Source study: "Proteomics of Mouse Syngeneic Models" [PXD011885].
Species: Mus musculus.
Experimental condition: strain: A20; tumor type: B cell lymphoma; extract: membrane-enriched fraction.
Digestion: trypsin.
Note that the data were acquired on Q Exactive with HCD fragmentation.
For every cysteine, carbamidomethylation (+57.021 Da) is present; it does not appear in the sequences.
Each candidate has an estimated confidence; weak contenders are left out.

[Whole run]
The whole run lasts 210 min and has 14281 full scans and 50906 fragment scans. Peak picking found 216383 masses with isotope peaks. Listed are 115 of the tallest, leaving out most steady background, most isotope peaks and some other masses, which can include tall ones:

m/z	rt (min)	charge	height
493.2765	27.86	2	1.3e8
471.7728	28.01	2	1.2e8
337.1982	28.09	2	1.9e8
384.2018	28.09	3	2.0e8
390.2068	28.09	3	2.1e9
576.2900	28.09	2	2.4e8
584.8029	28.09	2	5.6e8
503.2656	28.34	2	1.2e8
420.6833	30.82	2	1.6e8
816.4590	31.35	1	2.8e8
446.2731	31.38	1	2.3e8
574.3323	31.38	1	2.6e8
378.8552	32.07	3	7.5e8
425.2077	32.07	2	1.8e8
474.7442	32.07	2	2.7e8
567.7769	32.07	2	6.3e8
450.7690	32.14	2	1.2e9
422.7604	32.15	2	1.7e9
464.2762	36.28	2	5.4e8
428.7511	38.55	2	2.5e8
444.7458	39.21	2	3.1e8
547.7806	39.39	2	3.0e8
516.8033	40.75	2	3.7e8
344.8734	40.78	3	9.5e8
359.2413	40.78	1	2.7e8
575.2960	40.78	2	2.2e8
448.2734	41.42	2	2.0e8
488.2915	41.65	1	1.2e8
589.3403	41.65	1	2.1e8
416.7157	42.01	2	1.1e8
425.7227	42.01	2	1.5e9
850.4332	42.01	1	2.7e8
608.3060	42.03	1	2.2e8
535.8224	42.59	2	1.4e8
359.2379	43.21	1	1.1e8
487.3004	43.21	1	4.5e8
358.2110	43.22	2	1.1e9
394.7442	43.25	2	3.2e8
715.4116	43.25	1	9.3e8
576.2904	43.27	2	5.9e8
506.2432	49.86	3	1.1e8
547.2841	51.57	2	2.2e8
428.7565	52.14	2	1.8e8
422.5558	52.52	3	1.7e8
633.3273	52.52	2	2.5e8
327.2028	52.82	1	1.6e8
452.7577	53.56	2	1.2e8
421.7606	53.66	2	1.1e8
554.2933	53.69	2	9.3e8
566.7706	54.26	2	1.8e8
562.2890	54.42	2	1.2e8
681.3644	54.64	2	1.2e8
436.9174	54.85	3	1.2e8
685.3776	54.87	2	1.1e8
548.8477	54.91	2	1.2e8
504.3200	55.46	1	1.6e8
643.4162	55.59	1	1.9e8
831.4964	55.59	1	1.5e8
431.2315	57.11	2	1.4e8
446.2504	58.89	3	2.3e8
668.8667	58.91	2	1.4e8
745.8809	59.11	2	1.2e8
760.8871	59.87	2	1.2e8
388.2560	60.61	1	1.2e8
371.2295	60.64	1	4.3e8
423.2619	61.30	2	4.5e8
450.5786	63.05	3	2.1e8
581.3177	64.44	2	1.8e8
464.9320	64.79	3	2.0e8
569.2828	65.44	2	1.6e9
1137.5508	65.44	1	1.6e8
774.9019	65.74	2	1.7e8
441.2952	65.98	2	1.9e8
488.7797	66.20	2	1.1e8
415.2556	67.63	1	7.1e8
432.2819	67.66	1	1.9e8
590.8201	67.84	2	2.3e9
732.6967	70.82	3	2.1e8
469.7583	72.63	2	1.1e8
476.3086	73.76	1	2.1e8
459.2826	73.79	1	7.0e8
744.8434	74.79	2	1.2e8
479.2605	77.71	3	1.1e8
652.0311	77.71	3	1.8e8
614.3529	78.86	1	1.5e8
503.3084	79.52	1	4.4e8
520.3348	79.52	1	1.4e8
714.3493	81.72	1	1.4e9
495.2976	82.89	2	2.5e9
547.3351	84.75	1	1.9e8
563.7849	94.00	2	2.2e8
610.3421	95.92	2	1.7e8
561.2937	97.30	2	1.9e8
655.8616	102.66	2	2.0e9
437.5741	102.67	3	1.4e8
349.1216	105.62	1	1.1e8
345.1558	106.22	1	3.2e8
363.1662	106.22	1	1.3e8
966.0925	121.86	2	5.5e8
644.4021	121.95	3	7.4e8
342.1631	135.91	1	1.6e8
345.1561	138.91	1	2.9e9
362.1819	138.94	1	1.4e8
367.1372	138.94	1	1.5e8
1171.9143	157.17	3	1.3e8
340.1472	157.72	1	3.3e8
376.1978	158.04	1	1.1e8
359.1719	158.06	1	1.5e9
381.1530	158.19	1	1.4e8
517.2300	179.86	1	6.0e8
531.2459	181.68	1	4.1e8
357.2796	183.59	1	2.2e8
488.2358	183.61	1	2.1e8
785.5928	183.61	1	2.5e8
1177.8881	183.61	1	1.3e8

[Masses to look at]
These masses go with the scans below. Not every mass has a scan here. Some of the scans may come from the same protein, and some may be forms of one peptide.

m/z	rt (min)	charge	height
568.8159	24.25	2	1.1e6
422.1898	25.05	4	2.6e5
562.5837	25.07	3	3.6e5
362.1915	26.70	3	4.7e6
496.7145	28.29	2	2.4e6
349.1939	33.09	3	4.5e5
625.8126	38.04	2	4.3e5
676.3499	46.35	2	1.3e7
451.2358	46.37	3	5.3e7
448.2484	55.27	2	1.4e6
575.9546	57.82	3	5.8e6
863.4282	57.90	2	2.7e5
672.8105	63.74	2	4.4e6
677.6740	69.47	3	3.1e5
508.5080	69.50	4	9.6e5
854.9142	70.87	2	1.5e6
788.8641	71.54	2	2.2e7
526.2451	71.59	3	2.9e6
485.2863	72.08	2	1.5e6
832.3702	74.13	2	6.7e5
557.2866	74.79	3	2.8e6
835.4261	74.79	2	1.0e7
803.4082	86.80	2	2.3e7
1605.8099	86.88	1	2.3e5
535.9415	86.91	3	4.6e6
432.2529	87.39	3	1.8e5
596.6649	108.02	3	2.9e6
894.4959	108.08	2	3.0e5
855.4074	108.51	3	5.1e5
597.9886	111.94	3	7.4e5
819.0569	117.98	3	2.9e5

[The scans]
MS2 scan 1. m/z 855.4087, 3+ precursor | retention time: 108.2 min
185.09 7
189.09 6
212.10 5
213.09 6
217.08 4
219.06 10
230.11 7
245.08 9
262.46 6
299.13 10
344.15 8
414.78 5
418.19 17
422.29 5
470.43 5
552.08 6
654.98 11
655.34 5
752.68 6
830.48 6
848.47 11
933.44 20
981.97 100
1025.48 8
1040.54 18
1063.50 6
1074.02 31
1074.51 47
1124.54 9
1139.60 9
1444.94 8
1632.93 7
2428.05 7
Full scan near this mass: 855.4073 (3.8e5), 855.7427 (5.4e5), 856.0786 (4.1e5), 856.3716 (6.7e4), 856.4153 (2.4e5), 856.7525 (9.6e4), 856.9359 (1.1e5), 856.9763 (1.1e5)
Call: STQTPSPPCQAFNHYLSAMASIR
Match probability: 0.90
From: Bcl-2-like protein 11 (Bcl2l11, O54918)
Fragment assignments: 185.09: internal-PS, 189.09: b(2), 212.10: internal-TQ-H2O, 230.11: internal-TQ, 299.13: b(3)-H2O, 418.19: b(4), 848.47: y(8), 933.44: y(16) 2+, 981.97: y(17) 2+, 1025.48: y(18) 2+, 1074.02: y(19) 2+, 1074.51: y(19) 2+ iso1, 1124.54: y(20) 2+

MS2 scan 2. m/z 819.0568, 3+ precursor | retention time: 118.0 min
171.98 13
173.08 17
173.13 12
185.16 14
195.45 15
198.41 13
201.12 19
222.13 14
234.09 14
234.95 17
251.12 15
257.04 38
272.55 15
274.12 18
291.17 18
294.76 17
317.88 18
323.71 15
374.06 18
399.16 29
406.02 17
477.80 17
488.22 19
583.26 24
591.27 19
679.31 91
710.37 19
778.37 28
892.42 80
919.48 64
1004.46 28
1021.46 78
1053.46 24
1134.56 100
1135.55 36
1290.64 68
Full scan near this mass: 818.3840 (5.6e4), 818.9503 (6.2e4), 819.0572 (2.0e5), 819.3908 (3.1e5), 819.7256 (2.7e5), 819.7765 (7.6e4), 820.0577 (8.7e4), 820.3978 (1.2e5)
Call: ICYTDVEGNLGVLENVCDLSGK
Match probability: 0.90
From: WD repeat and HMG-box DNA-binding protein 1 (Wdhd1, P59328)
Fragment assignments: 173.13: internal-LS-CO, 201.12: internal-LS, 274.12: b(2), 291.17: y(3), 488.22: internal-VCDL, 679.31: y(6), 778.37: y(7), 892.42: y(8), 1021.46: y(9), 1134.56: y(10), 1290.64: y(12)

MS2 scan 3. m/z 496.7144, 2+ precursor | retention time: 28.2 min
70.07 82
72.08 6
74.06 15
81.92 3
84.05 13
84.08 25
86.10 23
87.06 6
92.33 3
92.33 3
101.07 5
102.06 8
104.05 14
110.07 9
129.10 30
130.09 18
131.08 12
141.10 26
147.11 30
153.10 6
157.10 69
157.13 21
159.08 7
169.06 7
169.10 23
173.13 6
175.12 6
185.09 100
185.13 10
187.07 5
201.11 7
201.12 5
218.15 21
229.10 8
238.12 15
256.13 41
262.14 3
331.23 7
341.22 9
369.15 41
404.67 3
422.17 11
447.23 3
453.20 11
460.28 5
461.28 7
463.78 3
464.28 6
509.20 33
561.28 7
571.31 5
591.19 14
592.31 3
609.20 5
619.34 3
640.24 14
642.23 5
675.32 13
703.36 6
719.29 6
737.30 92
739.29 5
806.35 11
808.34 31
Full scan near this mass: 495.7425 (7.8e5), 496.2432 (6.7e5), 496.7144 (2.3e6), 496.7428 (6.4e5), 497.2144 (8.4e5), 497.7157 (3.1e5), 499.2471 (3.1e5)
Call: SPAPMSCDK
Match probability: 0.99
From: Bcl-2-like protein 11 (Bcl2l11, O54918)
Fragment assignments: 70.07: imm(P), 84.08: imm(K-NH3), 104.05: imm(M), 129.10: y(1)-H2O, 130.09: y(1)-NH3, 141.10: internal-PA-CO, 147.11: y(1), 157.10: a(2), 169.10: internal-PA, 185.09: b(2), 201.11: internal-PM-CO, 229.10: internal-PM, 238.12: b(3)-H2O, 256.13: b(3), 262.14: y(2), 369.15: y(6) 2+, 404.67: y(7) 2+, 422.17: y(3), 453.20: y(8) 2+, 509.20: y(4), 591.19: internal-PMSCD, 640.24: y(5), 719.29: y(6)-H2O, 737.30: y(6), 808.34: y(7)

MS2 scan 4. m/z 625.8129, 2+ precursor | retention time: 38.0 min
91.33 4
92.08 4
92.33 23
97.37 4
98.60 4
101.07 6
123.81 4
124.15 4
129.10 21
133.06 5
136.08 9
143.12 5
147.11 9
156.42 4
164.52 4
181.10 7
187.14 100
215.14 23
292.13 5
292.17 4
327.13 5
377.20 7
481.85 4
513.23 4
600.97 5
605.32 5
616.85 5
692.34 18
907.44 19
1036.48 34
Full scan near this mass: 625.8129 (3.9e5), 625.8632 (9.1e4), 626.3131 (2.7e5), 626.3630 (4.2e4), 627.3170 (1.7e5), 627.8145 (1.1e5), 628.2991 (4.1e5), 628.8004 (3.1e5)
Call: TLESQSVETEK
Match probability: 0.99
From: Notchless protein homolog 1 (Nle1, Q8VEJ4)
Fragment assignments: 101.07: imm(Q), 129.10: y(1)-H2O, 147.11: y(1), 187.14: a(2), 215.14: b(2), 377.20: y(3), 605.32: y(5), 692.34: y(6), 907.44: y(8), 1036.48: y(9)

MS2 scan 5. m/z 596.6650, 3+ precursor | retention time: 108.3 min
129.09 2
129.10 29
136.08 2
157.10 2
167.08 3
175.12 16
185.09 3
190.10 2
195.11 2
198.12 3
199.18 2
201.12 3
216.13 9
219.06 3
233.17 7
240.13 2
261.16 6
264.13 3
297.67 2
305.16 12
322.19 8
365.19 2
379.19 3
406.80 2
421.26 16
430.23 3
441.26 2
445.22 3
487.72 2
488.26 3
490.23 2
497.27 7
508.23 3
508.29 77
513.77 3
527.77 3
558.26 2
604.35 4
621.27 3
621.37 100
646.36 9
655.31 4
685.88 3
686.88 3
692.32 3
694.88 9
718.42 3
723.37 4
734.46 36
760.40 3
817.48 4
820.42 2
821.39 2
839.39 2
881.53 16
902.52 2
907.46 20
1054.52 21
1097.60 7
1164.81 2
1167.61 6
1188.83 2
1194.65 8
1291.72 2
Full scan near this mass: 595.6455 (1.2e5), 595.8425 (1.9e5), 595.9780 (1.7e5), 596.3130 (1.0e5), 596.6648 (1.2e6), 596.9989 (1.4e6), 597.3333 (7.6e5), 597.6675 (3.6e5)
Call: SKPSPPPSEFLLSVFR
Match probability: 0.95
From: Glyco-gag polyprotein (A0A068F126)
Fragment assignments: 157.10: b(3) 2+, 167.08: internal-PS-H2O, 175.12: y(1), 185.09: internal-PS, 195.11: internal-PP, 198.12: b(2)-H2O, 201.12: internal-LS, 216.13: b(2), 233.17: internal-FL-CO, 240.13: b(5)-H2O 2+, 261.16: internal-FL, 297.67: b(6) 2+, 305.16: y(2)-NH3, 322.19: y(2), 421.26: y(3), 445.22: b(9)-H2O 2+, 497.27: b(5), 508.29: y(4), 527.77: b(10) 2+, 558.26: internal-PPSEF, 604.35: y(5)-NH3, 621.37: y(5), 646.36: y(11) 2+, 655.31: internal-PPPSEF, 685.88: y(12)-H2O 2+, 694.88: y(12) 2+, 734.46: y(6), 760.40: b(8)-H2O, 881.53: y(7), 907.46: b(9), 1054.52: b(10), 1097.60: y(9), 1167.61: b(11), 1194.65: y(10), 1291.72: y(11)

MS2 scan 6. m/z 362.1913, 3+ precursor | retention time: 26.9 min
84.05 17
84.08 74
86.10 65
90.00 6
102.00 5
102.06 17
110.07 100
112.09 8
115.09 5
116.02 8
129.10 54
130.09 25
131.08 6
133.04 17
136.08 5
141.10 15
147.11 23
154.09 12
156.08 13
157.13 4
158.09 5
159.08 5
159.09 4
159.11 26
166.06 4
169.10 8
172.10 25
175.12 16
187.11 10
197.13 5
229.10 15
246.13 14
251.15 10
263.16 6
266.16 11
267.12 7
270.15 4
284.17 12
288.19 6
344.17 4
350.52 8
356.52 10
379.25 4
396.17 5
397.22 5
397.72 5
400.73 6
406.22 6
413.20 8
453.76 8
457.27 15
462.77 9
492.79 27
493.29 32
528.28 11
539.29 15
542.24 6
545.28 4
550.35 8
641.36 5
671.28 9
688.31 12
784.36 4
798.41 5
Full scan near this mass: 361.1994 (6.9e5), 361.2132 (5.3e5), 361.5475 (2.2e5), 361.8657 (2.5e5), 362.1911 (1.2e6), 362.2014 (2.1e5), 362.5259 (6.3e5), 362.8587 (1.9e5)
Call: CLREEIHK
Match probability: 0.99
From: Transmembrane emp24 domain-containing protein 10 (Tmed10, Q9D1D4)
Fragment assignments: 84.05: imm(E-H2O), 84.08: imm(K-NH3), 86.10: imm(L/I), 102.06: imm(E), 110.07: imm(H), 112.09: imm(R-NH3), 129.10: y(1)-H2O, 130.09: y(1)-NH3, 133.04: a(1), 147.11: y(1), 246.13: a(2), 266.16: y(2)-H2O, 284.17: y(2), 356.52: parent-NH3 3+, 397.22: y(6)-H2O 2+, 406.22: y(6) 2+, 413.20: b(3)-NH3, 453.76: y(7)-H2O 2+, 462.77: y(7) 2+, 528.28: internal-LREE, 542.24: b(4)-NH3, 671.28: b(5)-NH3, 688.31: b(5)

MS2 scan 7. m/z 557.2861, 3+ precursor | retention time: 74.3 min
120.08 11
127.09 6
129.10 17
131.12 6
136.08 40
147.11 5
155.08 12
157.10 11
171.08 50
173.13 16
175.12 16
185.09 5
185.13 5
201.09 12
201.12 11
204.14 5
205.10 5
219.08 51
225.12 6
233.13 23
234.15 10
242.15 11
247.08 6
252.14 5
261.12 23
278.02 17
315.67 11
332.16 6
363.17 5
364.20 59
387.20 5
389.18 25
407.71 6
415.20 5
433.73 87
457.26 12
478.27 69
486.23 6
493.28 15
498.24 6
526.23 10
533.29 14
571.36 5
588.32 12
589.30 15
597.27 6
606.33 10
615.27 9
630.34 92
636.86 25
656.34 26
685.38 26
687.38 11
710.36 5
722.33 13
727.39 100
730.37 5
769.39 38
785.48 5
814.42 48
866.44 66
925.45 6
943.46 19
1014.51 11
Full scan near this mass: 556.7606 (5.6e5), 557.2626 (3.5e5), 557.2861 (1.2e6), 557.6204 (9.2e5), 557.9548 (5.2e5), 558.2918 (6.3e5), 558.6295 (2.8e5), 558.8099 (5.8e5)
Call: LQGPPYAESPPCVVR
Match probability: 0.99
From: IgE-binding protein (Iap, P03975)
Fragment assignments: 136.08: imm(Y), 175.12: y(1), 225.12: b(2)-NH3, 242.15: b(2), 252.14: internal-GPP, 315.67: y(5) 2+, 332.16: internal-PYA, 364.20: y(6) 2+, 415.20: internal-GPPY, 493.28: b(5), 533.29: y(4), 630.34: y(5), 656.34: b(6), 814.42: y(7), 943.46: b(9), 1014.51: y(9)

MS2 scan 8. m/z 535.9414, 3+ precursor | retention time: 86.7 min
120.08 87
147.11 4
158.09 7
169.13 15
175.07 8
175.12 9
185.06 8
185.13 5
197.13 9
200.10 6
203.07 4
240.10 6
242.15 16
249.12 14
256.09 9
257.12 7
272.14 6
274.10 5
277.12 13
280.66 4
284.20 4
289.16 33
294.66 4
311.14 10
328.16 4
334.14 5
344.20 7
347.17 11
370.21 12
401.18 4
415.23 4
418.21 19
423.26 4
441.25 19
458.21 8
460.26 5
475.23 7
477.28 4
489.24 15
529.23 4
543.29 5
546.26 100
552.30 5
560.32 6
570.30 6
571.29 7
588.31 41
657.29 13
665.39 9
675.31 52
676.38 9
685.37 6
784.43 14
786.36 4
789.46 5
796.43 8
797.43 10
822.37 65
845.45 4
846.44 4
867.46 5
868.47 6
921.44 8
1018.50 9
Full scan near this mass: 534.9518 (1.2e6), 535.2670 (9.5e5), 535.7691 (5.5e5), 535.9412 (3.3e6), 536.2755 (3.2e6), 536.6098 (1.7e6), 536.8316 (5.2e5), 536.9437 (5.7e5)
Call: IQQAFPVFEGAEGGR
Match probability: 0.99
From: IgE-binding protein (Iap, P03975)
Fragment assignments: 120.08: imm(F), 158.09: y(1)-NH3, 169.13: internal-PV-CO, 175.12: y(1), 197.13: internal-PV, 200.10: internal-QA, 242.15: b(2), 249.12: internal-FE-CO, 257.12: internal-QQ, 272.14: y(3)-NH3, 277.12: internal-FE, 289.16: y(3), 328.16: internal-QQA, 334.14: internal-FEG, 344.20: internal-FPV, 347.17: internal-QAF, 370.21: b(3), 401.18: y(4)-NH3, 415.23: internal-AFPV, 418.21: y(4), 441.25: b(4), 475.23: internal-QQAF, 489.24: y(5), 529.23: y(6)-NH3, 546.26: y(6), 560.32: a(5), 570.30: b(5)-H2O, 571.29: b(5)-NH3, 588.31: b(5), 657.29: y(7)-H2O, 675.31: y(7), 685.37: b(6), 784.43: b(7), 822.37: y(8), 921.44: y(9), 1018.50: y(10)

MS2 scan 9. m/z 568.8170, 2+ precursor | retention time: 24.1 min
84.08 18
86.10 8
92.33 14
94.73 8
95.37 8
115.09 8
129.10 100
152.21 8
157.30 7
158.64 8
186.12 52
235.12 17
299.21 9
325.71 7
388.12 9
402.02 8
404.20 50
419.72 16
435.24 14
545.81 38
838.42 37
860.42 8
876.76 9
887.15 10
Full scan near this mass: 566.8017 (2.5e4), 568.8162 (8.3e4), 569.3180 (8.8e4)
Call: no confident match

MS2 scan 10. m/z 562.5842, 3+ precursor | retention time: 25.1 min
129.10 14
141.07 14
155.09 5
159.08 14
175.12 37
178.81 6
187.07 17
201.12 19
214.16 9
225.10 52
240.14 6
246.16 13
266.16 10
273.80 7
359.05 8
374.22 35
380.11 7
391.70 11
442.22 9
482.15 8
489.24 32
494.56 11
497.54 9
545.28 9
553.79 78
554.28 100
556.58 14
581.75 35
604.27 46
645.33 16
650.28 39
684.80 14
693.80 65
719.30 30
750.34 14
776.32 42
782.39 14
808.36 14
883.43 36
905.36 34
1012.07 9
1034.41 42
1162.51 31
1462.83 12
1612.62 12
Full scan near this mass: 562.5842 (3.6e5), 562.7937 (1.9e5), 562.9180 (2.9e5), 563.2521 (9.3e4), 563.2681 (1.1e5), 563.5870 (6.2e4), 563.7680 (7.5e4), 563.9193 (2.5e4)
Call: ADLSHKEEGDDDQAR
Match probability: 0.99
From: WD repeat and HMG-box DNA-binding protein 1 (Wdhd1, P59328)
Fragment assignments: 159.08: a(2), 175.12: y(1), 187.07: b(2), 201.12: internal-LS, 225.10: internal-SH, 246.16: y(2), 266.16: internal-HK, 374.22: y(3), 489.24: y(4), 556.58: parent-H2O 3+, 581.75: y(10) 2+, 604.27: y(5), 650.28: y(11) 2+, 684.80: y(12)-H2O 2+, 693.80: y(12) 2+, 719.30: y(6), 750.34: y(13) 2+, 776.32: y(7), 905.36: y(8), 1034.41: y(9), 1162.51: y(10)

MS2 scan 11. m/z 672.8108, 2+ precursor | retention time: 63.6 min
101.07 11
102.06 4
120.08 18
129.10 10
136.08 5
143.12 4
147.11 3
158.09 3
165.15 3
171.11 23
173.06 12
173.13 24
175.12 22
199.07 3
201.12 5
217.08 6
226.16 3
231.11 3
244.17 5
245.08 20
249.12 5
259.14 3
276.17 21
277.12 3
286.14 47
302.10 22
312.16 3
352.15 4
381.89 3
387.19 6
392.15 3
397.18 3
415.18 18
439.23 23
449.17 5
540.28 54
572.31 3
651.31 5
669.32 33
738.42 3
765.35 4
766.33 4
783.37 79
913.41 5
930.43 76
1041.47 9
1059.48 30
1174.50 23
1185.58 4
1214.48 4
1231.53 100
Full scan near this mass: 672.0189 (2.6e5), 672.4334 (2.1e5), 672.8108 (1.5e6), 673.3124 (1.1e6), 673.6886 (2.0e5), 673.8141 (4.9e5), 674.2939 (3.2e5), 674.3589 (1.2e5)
Call: IGDEFNETYTR
Match probability: 0.99
From: Bcl-2-like protein 11 (Bcl2l11, O54918)
Fragment assignments: 102.06: imm(E), 120.08: imm(F), 136.08: imm(Y), 143.12: a(2), 158.09: y(1)-NH3, 171.11: b(2), 173.06: internal-GD, 175.12: y(1), 217.08: internal-DE-CO, 245.08: internal-DE, 249.12: internal-EF-CO, 259.14: y(2)-NH3, 276.17: y(2), 277.12: internal-EF, 286.14: b(3), 302.10: internal-GDE, 387.19: a(4), 392.15: internal-DEF, 397.18: b(4)-H2O, 415.18: b(4), 439.23: y(3), 449.17: internal-GDEF, 540.28: y(4), 651.31: y(5)-H2O, 669.32: y(5), 765.35: y(6)-H2O, 783.37: y(6), 913.41: y(7)-NH3, 930.43: y(7), 1041.47: y(8)-H2O, 1059.48: y(8), 1174.50: y(9), 1231.53: y(10)

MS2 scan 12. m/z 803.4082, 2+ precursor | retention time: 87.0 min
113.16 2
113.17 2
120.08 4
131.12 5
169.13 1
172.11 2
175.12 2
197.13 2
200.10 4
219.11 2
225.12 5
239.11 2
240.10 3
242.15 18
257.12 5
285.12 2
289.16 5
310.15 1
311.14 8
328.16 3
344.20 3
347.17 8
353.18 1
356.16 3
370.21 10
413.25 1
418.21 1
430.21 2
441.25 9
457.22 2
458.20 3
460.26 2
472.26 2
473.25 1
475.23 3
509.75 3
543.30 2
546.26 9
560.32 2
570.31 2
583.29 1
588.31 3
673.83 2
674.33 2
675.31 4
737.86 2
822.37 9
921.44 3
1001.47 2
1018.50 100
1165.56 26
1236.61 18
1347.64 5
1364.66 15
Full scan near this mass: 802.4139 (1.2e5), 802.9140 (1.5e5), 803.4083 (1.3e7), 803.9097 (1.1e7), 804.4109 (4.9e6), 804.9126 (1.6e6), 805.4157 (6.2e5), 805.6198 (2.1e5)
Same neutral mass as scan 8, in a different charge state and at about the same time. Recurring here: that scan's y(1), y(3), y(4), y(6), y(7), y(8), y(9) and y(10).
Call: IQQAFPVFEGAEGGR
Match probability: 0.98
From: IgE-binding protein (Iap, P03975)
Fragment assignments: 120.08: imm(F), 169.13: internal-PV-CO, 172.11: internal-QA-CO, 175.12: y(1), 197.13: internal-PV, 200.10: internal-QA, 219.11: internal-AF, 225.12: b(2)-NH3, 242.15: b(2), 257.12: internal-QQ, 289.16: y(3), 328.16: internal-QQA, 344.20: internal-FPV, 347.17: internal-QAF, 353.18: b(3)-NH3, 370.21: b(3), 413.25: a(4), 418.21: y(4), 441.25: b(4), 475.23: internal-QQAF, 509.75: y(10) 2+, 546.26: y(6), 560.32: a(5), 570.31: b(5)-H2O, 583.29: y(11) 2+, 588.31: b(5), 673.83: y(13)-H2O 2+, 674.33: y(13)-H2O 2+ iso1, 675.31: y(7), 737.86: y(14)-H2O 2+, 822.37: y(8), 921.44: y(9), 1001.47: y(10)-NH3, 1018.50: y(10), 1165.56: y(11), 1236.61: y(12), 1347.64: y(13)-NH3, 1364.66: y(13)

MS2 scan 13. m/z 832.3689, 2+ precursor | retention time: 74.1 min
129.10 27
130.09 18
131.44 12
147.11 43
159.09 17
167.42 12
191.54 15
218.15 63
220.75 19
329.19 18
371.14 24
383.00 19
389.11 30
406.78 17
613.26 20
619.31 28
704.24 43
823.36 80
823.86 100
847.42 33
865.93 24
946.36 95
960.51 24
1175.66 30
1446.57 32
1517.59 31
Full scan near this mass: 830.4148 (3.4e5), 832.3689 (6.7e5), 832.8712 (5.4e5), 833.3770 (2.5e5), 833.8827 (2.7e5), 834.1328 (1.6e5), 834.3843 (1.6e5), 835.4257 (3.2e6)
Call: M(+15.99)SGD(-18.01)WELEVNGTEAK
Match probability: 0.45
Could also be: M(+15.99)S(-18.01)GDWELEVNGTEAK (0.35); M(+15.99)SGDWE(-18.01)LEVNGTEAK (0.05)
From: Complement component 1 Q subcomponent-binding protein, mitochondrial (C1qbp, O35658)
Fragment assignments, taking the likeliest candidate: 129.10: y(1)-H2O, 130.09: y(1)-NH3, 147.11: y(1), 159.09: imm(W), 218.15: y(2), 329.19: y(3)-H2O, 389.11: b(4), 619.31: y(6), 704.24: b(6), 823.36: parent-H2O 2+, 823.86: parent-NH3 2+, 847.42: y(8), 946.36: b(8), 960.51: y(9), 1446.57: b(13)

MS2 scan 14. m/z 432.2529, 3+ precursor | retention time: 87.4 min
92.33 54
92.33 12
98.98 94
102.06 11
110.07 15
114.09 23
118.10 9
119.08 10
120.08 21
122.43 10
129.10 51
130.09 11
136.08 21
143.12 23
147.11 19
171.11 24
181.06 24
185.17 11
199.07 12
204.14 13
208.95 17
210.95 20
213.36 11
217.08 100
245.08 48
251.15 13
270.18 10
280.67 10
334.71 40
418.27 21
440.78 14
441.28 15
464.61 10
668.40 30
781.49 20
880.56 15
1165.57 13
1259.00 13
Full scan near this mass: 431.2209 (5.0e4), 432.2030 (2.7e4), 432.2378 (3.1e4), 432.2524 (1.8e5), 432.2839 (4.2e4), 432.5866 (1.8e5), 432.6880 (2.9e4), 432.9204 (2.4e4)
Call: DEAVVLHLTLGK
Match probability: 0.99
From: HEAT repeat-containing protein 1 (Heatr1, G3X9B1)
Fragment assignments: 102.06: imm(E), 110.07: imm(H), 129.10: y(1)-H2O, 130.09: y(1)-NH3, 147.11: y(1), 204.14: y(2), 217.08: a(2), 245.08: b(2), 270.18: internal-AVV, 334.71: y(6) 2+, 418.27: y(4), 440.78: y(8) 2+, 441.28: y(8) 2+ iso1, 668.40: y(6), 781.49: y(7), 880.56: y(8)

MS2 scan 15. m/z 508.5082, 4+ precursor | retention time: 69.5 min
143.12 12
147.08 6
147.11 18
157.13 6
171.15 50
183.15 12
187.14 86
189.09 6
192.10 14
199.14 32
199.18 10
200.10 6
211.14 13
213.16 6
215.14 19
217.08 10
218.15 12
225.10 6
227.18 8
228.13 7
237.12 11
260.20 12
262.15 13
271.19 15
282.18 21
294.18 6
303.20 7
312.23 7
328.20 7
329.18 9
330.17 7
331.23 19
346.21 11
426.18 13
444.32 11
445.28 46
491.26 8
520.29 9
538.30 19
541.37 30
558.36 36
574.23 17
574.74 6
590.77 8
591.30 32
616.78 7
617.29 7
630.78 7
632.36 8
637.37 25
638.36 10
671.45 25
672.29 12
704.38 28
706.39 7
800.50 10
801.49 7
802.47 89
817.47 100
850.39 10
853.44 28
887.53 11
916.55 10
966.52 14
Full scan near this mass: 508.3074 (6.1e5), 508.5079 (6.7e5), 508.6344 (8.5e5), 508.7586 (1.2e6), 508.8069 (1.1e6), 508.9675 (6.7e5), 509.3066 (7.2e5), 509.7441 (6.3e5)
Call: YTCYVHHEGLTEPLALK
Match probability: 0.90
From: Histocompatibility 2, M region locus 3 (H2-M3, Q31093)
Fragment assignments: 147.11: y(1), 237.12: a(2), 260.20: y(2), 271.19: y(5) 2+, 331.23: y(3), 444.32: y(4), 541.37: y(5), 574.23: b(9) 2+, 630.78: b(10) 2+, 672.29: b(11)-H2O 2+

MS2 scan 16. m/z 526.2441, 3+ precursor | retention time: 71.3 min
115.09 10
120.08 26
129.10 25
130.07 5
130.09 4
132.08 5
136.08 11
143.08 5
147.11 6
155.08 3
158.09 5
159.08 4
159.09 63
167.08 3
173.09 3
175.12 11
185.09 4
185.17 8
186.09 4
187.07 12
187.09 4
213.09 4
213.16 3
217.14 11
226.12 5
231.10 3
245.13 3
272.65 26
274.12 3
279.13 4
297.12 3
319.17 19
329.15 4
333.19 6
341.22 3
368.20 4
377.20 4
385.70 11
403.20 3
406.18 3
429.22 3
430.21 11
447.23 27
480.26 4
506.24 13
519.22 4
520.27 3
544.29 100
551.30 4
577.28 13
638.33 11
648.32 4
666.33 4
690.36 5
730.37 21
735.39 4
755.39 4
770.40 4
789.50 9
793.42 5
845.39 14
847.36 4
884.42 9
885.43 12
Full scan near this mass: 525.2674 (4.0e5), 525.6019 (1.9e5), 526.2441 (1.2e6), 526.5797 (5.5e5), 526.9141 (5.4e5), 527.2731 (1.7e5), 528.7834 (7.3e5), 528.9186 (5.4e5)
Call: AAGEGQFADWPQGSR
Match probability: 0.99
From: IgE-binding protein (Iap, P03975)
Fragment assignments: 115.09: a(2), 120.08: imm(F), 143.08: b(2), 158.09: y(1)-NH3, 159.08: internal-GE-CO, 159.09: imm(W), 175.12: y(1), 186.09: internal-GQ, 187.07: internal-GE, 226.12: internal-PQ, 272.65: y(5) 2+, 319.17: y(3), 329.15: b(4), 429.22: y(4)-H2O, 430.21: y(4)-NH3, 447.23: y(4), 544.29: y(5), 730.37: y(6), 845.39: y(7), 847.36: b(9)

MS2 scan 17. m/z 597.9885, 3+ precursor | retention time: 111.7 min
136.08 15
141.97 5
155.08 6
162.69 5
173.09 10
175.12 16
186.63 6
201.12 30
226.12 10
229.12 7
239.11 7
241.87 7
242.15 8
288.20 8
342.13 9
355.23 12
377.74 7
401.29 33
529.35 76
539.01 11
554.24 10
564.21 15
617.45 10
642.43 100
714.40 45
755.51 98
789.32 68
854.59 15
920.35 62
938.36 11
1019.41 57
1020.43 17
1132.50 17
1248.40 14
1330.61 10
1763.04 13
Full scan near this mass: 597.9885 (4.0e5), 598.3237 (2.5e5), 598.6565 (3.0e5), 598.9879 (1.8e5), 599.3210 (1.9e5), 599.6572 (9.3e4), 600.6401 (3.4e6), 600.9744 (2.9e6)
Call: EAEDHPQMVILQLLR
Match probability: 0.99
From: Bcl-2-like protein 11 (Bcl2l11, O54918)
Fragment assignments: 173.09: a(2), 175.12: y(1), 226.12: internal-PQ, 242.15: internal-LQ, 288.20: y(2), 355.23: internal-ILQ, 401.29: y(3), 529.35: y(4), 564.21: b(5)-H2O, 642.43: y(5), 755.51: y(6), 789.32: b(7)-H2O, 854.59: y(7), 920.35: b(8)-H2O, 938.36: b(8), 1019.41: b(9)-H2O, 1132.50: b(10)-H2O

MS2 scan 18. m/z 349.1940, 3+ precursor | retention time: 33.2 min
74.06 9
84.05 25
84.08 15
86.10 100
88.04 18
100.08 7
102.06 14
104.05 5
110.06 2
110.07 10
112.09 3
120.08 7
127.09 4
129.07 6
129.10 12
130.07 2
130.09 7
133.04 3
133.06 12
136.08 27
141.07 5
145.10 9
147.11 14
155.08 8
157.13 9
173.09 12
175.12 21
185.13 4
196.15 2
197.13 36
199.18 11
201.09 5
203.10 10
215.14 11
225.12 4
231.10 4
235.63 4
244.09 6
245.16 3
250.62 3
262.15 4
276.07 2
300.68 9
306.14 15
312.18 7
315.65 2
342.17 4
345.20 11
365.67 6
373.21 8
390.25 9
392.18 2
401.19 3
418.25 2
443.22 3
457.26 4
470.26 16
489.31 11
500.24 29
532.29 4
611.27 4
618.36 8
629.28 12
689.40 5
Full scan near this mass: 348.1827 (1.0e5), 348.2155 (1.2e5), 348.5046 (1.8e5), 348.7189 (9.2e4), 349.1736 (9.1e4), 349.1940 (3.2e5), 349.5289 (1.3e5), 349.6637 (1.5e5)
Call: DQLAEVSRK
Match probability: 0.99
From: IgE-binding protein (Iap, P03975)
Fragment assignments: 74.06: y(1) 2+, 84.05: imm(E-H2O), 84.08: imm(K-NH3), 86.10: imm(L/I), 88.04: a(1), 102.06: imm(E), 112.09: imm(R-NH3), 129.10: y(1)-H2O, 130.09: y(1)-NH3, 147.11: y(1), 244.09: b(2), 245.16: y(4) 2+, 300.68: y(5)-H2O 2+, 345.20: y(6) 2+, 390.25: y(3), 457.26: y(8)-NH3 2+, 489.31: y(4), 618.36: y(5), 689.40: y(6)

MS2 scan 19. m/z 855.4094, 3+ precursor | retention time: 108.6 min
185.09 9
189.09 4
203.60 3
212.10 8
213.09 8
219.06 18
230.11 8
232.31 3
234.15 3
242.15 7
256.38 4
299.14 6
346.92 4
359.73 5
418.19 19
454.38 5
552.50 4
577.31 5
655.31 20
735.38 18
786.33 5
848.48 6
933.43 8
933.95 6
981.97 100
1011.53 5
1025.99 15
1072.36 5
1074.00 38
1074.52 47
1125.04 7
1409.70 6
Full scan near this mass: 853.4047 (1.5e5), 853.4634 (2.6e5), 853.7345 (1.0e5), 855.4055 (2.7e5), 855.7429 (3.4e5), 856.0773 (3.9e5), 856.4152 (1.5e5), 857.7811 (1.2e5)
The same precursor as scan 1 and at about the same time. The peaks in common include scan 1's b(2), b(4), y(8), y(16) 2+, y(17) 2+ and y(19) 2+.
Call: STQTPSPPCQAFNHYLSAMASIR
Match probability: 0.90
From: Bcl-2-like protein 11 (Bcl2l11, O54918)
Fragment assignments: 185.09: internal-PS, 189.09: b(2), 212.10: internal-TQ-H2O, 230.11: internal-TQ, 299.14: b(3)-H2O, 418.19: b(4), 577.31: y(5), 735.38: y(7), 848.48: y(8), 933.43: y(16) 2+, 981.97: y(17) 2+, 1011.53: y(9), 1074.00: y(19) 2+, 1409.70: y(12)

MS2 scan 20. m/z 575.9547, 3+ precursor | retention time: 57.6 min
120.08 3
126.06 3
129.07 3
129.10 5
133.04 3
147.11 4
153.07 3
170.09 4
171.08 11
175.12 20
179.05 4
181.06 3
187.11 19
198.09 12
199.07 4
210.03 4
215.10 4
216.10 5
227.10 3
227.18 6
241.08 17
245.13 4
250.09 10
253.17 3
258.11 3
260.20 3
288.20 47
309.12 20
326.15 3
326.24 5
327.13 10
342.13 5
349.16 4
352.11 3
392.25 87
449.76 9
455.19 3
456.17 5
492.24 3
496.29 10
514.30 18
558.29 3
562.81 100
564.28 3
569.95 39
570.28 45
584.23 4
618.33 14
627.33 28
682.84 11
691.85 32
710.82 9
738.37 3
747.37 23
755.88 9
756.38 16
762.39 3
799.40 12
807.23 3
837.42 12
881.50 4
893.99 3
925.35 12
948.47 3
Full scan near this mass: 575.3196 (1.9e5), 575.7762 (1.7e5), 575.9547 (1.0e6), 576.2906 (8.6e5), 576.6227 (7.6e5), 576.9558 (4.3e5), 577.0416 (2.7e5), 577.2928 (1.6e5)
Call: QSQEEPEDLRPEIR
Match probability: 0.99
From: Bcl-2-like protein 11 (Bcl2l11, O54918)
Fragment assignments: 175.12: y(1), 198.09: b(2)-H2O, 199.07: b(2)-NH3, 216.10: b(2), 227.10: internal-EP, 258.11: internal-QE, 288.20: y(2), 326.15: b(3)-H2O, 327.13: b(3)-NH3, 342.13: internal-PED, 392.25: y(6) 2+, 449.76: y(7) 2+, 455.19: b(4)-H2O, 456.17: b(4)-NH3, 496.29: y(4)-H2O, 514.30: y(4), 562.81: y(9) 2+, 569.95: parent-H2O 3+, 570.28: parent-NH3 3+, 584.23: b(5)-H2O, 618.33: y(10)-H2O 2+, 627.33: y(10) 2+, 682.84: y(11)-H2O 2+, 691.85: y(11) 2+, 710.82: b(12)-H2O 2+, 747.37: y(12)-NH3 2+, 755.88: y(12) 2+, 756.38: y(12) 2+ iso1, 799.40: y(13) 2+, 881.50: y(7)-NH3, 925.35: b(8)-H2O

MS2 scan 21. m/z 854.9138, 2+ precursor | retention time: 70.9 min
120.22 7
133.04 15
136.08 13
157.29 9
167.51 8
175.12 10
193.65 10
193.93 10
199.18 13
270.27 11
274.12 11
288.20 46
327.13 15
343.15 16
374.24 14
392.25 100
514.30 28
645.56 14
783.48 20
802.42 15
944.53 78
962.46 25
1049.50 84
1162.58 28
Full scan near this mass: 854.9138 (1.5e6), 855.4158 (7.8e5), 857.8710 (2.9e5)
Relative to scan 20, the neutral mass is about 17.03 Da lighter. Shared peaks include that scan's y(1), y(2) and y(4).
Call: (-17.03)-QSQEEPEDLRPEIR
Match probability: 0.90
From: Bcl-2-like protein 11 (Bcl2l11, O54918)
Fragment assignments: 175.12: y(1), 288.20: y(2), 327.13: b(3), 514.30: y(4), 783.48: y(6)

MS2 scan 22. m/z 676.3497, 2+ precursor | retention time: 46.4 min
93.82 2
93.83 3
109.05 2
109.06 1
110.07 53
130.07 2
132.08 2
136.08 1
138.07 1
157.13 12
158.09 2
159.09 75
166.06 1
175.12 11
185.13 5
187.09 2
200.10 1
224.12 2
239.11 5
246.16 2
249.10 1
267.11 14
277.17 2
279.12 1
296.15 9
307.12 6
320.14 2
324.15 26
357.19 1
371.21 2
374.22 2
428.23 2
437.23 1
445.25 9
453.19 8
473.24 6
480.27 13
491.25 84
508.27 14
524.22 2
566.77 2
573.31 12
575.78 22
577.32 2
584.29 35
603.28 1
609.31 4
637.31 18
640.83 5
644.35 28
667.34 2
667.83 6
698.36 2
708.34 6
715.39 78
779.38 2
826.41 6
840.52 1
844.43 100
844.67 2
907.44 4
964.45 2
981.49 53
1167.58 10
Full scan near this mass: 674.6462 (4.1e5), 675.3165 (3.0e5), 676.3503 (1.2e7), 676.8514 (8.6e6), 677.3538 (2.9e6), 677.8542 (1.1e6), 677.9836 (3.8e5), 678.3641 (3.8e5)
Call: ALWHEAAQAQAR
Match probability: 0.99
From: IgE-binding protein (Iap, P03975)
Fragment assignments: 110.07: imm(H), 157.13: a(2), 158.09: y(1)-NH3, 159.09: imm(W), 175.12: y(1), 185.13: b(2), 200.10: internal-AQ, 239.11: internal-HE-CO, 246.16: y(2), 249.10: internal-HE-H2O, 267.11: internal-HE, 296.15: internal-WH-CO, 324.15: internal-WH, 357.19: y(3)-NH3, 371.21: b(3), 374.22: y(3), 428.23: y(4)-NH3, 437.23: internal-LWH, 445.25: y(4), 453.19: internal-WHE, 480.27: a(4), 491.25: y(9) 2+, 508.27: b(4), 524.22: internal-WHEA, 573.31: y(5), 575.78: y(10)-NH3 2+, 584.29: y(10) 2+, 609.31: a(5), 637.31: b(5), 640.83: y(11) 2+, 644.35: y(6), 667.34: parent-H2O 2+, 667.83: parent-NH3 2+, 698.36: y(7)-NH3, 708.34: b(6), 715.39: y(7), 779.38: b(7), 826.41: y(8)-H2O, 844.43: y(8), 907.44: b(8), 964.45: y(9)-NH3, 981.49: y(9), 1167.58: y(10)

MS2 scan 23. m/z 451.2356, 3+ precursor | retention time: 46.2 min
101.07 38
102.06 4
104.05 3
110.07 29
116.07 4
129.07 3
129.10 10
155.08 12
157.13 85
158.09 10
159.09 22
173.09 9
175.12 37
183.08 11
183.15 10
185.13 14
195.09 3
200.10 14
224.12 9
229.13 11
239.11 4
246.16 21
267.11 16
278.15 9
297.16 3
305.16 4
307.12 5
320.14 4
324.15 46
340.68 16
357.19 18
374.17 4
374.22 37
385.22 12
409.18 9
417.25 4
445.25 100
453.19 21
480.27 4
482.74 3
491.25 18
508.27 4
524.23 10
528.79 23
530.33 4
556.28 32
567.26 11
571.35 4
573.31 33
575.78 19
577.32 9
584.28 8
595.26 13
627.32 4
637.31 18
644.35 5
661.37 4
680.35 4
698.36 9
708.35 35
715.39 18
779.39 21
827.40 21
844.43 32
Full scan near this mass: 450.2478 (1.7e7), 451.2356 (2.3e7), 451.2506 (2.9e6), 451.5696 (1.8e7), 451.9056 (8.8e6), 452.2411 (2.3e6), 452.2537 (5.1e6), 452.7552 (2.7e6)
Same neutral mass as scan 22, in a different charge state and at about the same time. Recurring here: that scan's y(3), y(4), y(5), y(6), y(7), y(8), y(9) 2+ and y(10) 2+.
Call: ALWHEAAQAQAR
Match probability: 0.99
From: IgE-binding protein (Iap, P03975)
Fragment assignments: 101.07: imm(Q), 102.06: imm(E), 110.07: imm(H), 157.13: a(2), 158.09: y(1)-NH3, 159.09: imm(W), 175.12: y(1), 185.13: b(2), 200.10: internal-AQ, 229.13: y(2)-NH3, 239.11: internal-HE-CO, 246.16: y(2), 267.11: internal-HE, 324.15: internal-WH, 357.19: y(3)-NH3, 374.22: y(3), 409.18: internal-HEAA, 445.25: y(4), 453.19: internal-WHE, 480.27: a(4), 482.74: y(9)-NH3 2+, 491.25: y(9) 2+, 508.27: b(4), 524.23: internal-WHEA, 556.28: y(5)-NH3, 573.31: y(5), 575.78: y(10)-NH3 2+, 584.28: y(10) 2+, 627.32: y(6)-NH3, 637.31: b(5), 644.35: y(6), 680.35: a(6), 698.36: y(7)-NH3, 708.35: b(6), 715.39: y(7), 779.39: b(7), 827.40: y(8)-NH3, 844.43: y(8)

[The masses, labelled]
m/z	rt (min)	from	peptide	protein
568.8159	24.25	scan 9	unlabelled	-
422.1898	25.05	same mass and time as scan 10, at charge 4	ADLSHKEEGDDDQAR	Wdhd1
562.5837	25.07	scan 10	ADLSHKEEGDDDQAR	Wdhd1
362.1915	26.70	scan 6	CLREEIHK	Tmed10
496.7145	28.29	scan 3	SPAPMSCDK	Bcl2l11
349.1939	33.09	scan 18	DQLAEVSRK	Iap
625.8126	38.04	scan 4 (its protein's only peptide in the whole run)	TLESQSVETEK	Nle1 (rests on one peptide)
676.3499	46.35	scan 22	ALWHEAAQAQAR	Iap
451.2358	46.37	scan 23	ALWHEAAQAQAR	Iap
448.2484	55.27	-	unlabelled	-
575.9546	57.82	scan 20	QSQEEPEDLRPEIR	Bcl2l11
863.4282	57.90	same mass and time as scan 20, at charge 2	QSQEEPEDLRPEIR	Bcl2l11
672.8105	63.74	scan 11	IGDEFNETYTR	Bcl2l11
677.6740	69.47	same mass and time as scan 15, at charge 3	YTCYVHHEGLTEPLALK	H2-M3
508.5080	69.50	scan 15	YTCYVHHEGLTEPLALK	H2-M3
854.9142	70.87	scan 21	(-17.03)-QSQEEPEDLRPEIR	Bcl2l11
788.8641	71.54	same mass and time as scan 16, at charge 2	AAGEGQFADWPQGSR	Iap
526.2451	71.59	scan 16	AAGEGQFADWPQGSR	Iap
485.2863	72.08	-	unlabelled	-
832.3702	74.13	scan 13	M(+15.99)SGD(-18.01)WELEVNGTEAK (site uncertain)	C1qbp
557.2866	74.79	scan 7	LQGPPYAESPPCVVR	Iap
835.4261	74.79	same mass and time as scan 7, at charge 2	LQGPPYAESPPCVVR	Iap
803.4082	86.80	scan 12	IQQAFPVFEGAEGGR	Iap
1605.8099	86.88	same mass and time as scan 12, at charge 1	IQQAFPVFEGAEGGR	Iap
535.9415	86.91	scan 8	IQQAFPVFEGAEGGR	Iap
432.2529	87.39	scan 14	DEAVVLHLTLGK	Heatr1
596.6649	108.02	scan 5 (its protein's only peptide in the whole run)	SKPSPPPSEFLLSVFR	Glyco-gag polyprotein (A0A068F126) (rests on one peptide)
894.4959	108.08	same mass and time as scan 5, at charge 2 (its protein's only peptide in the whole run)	SKPSPPPSEFLLSVFR	Glyco-gag polyprotein (A0A068F126) (rests on one peptide)
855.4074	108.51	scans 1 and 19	STQTPSPPCQAFNHYLSAMASIR	Bcl2l11
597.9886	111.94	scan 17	EAEDHPQMVILQLLR	Bcl2l11
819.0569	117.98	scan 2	ICYTDVEGNLGVLENVCDLSGK	Wdhd1

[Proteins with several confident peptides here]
- Scans 1, 3, 11, 17, 19, 20 and 21: 5 peptides of Bcl-2-like protein 11 (Bcl2l11, O54918). These scans cover residues 100-145, 153-163 and 172-186 of its 196 residues.
- Scans 2 and 10: 2 peptides of WD repeat and HMG-box DNA-binding protein 1 (Wdhd1, P59328). These scans cover residues 288-309 and 385-399 of its 1117 residues.
- Scans 7, 8, 12, 16, 18, 22 and 23: 5 peptides of IgE-binding protein (Iap, P03975). These scans cover residues 97-105, 155-184, 214-228 and 291-302 of its 557 residues.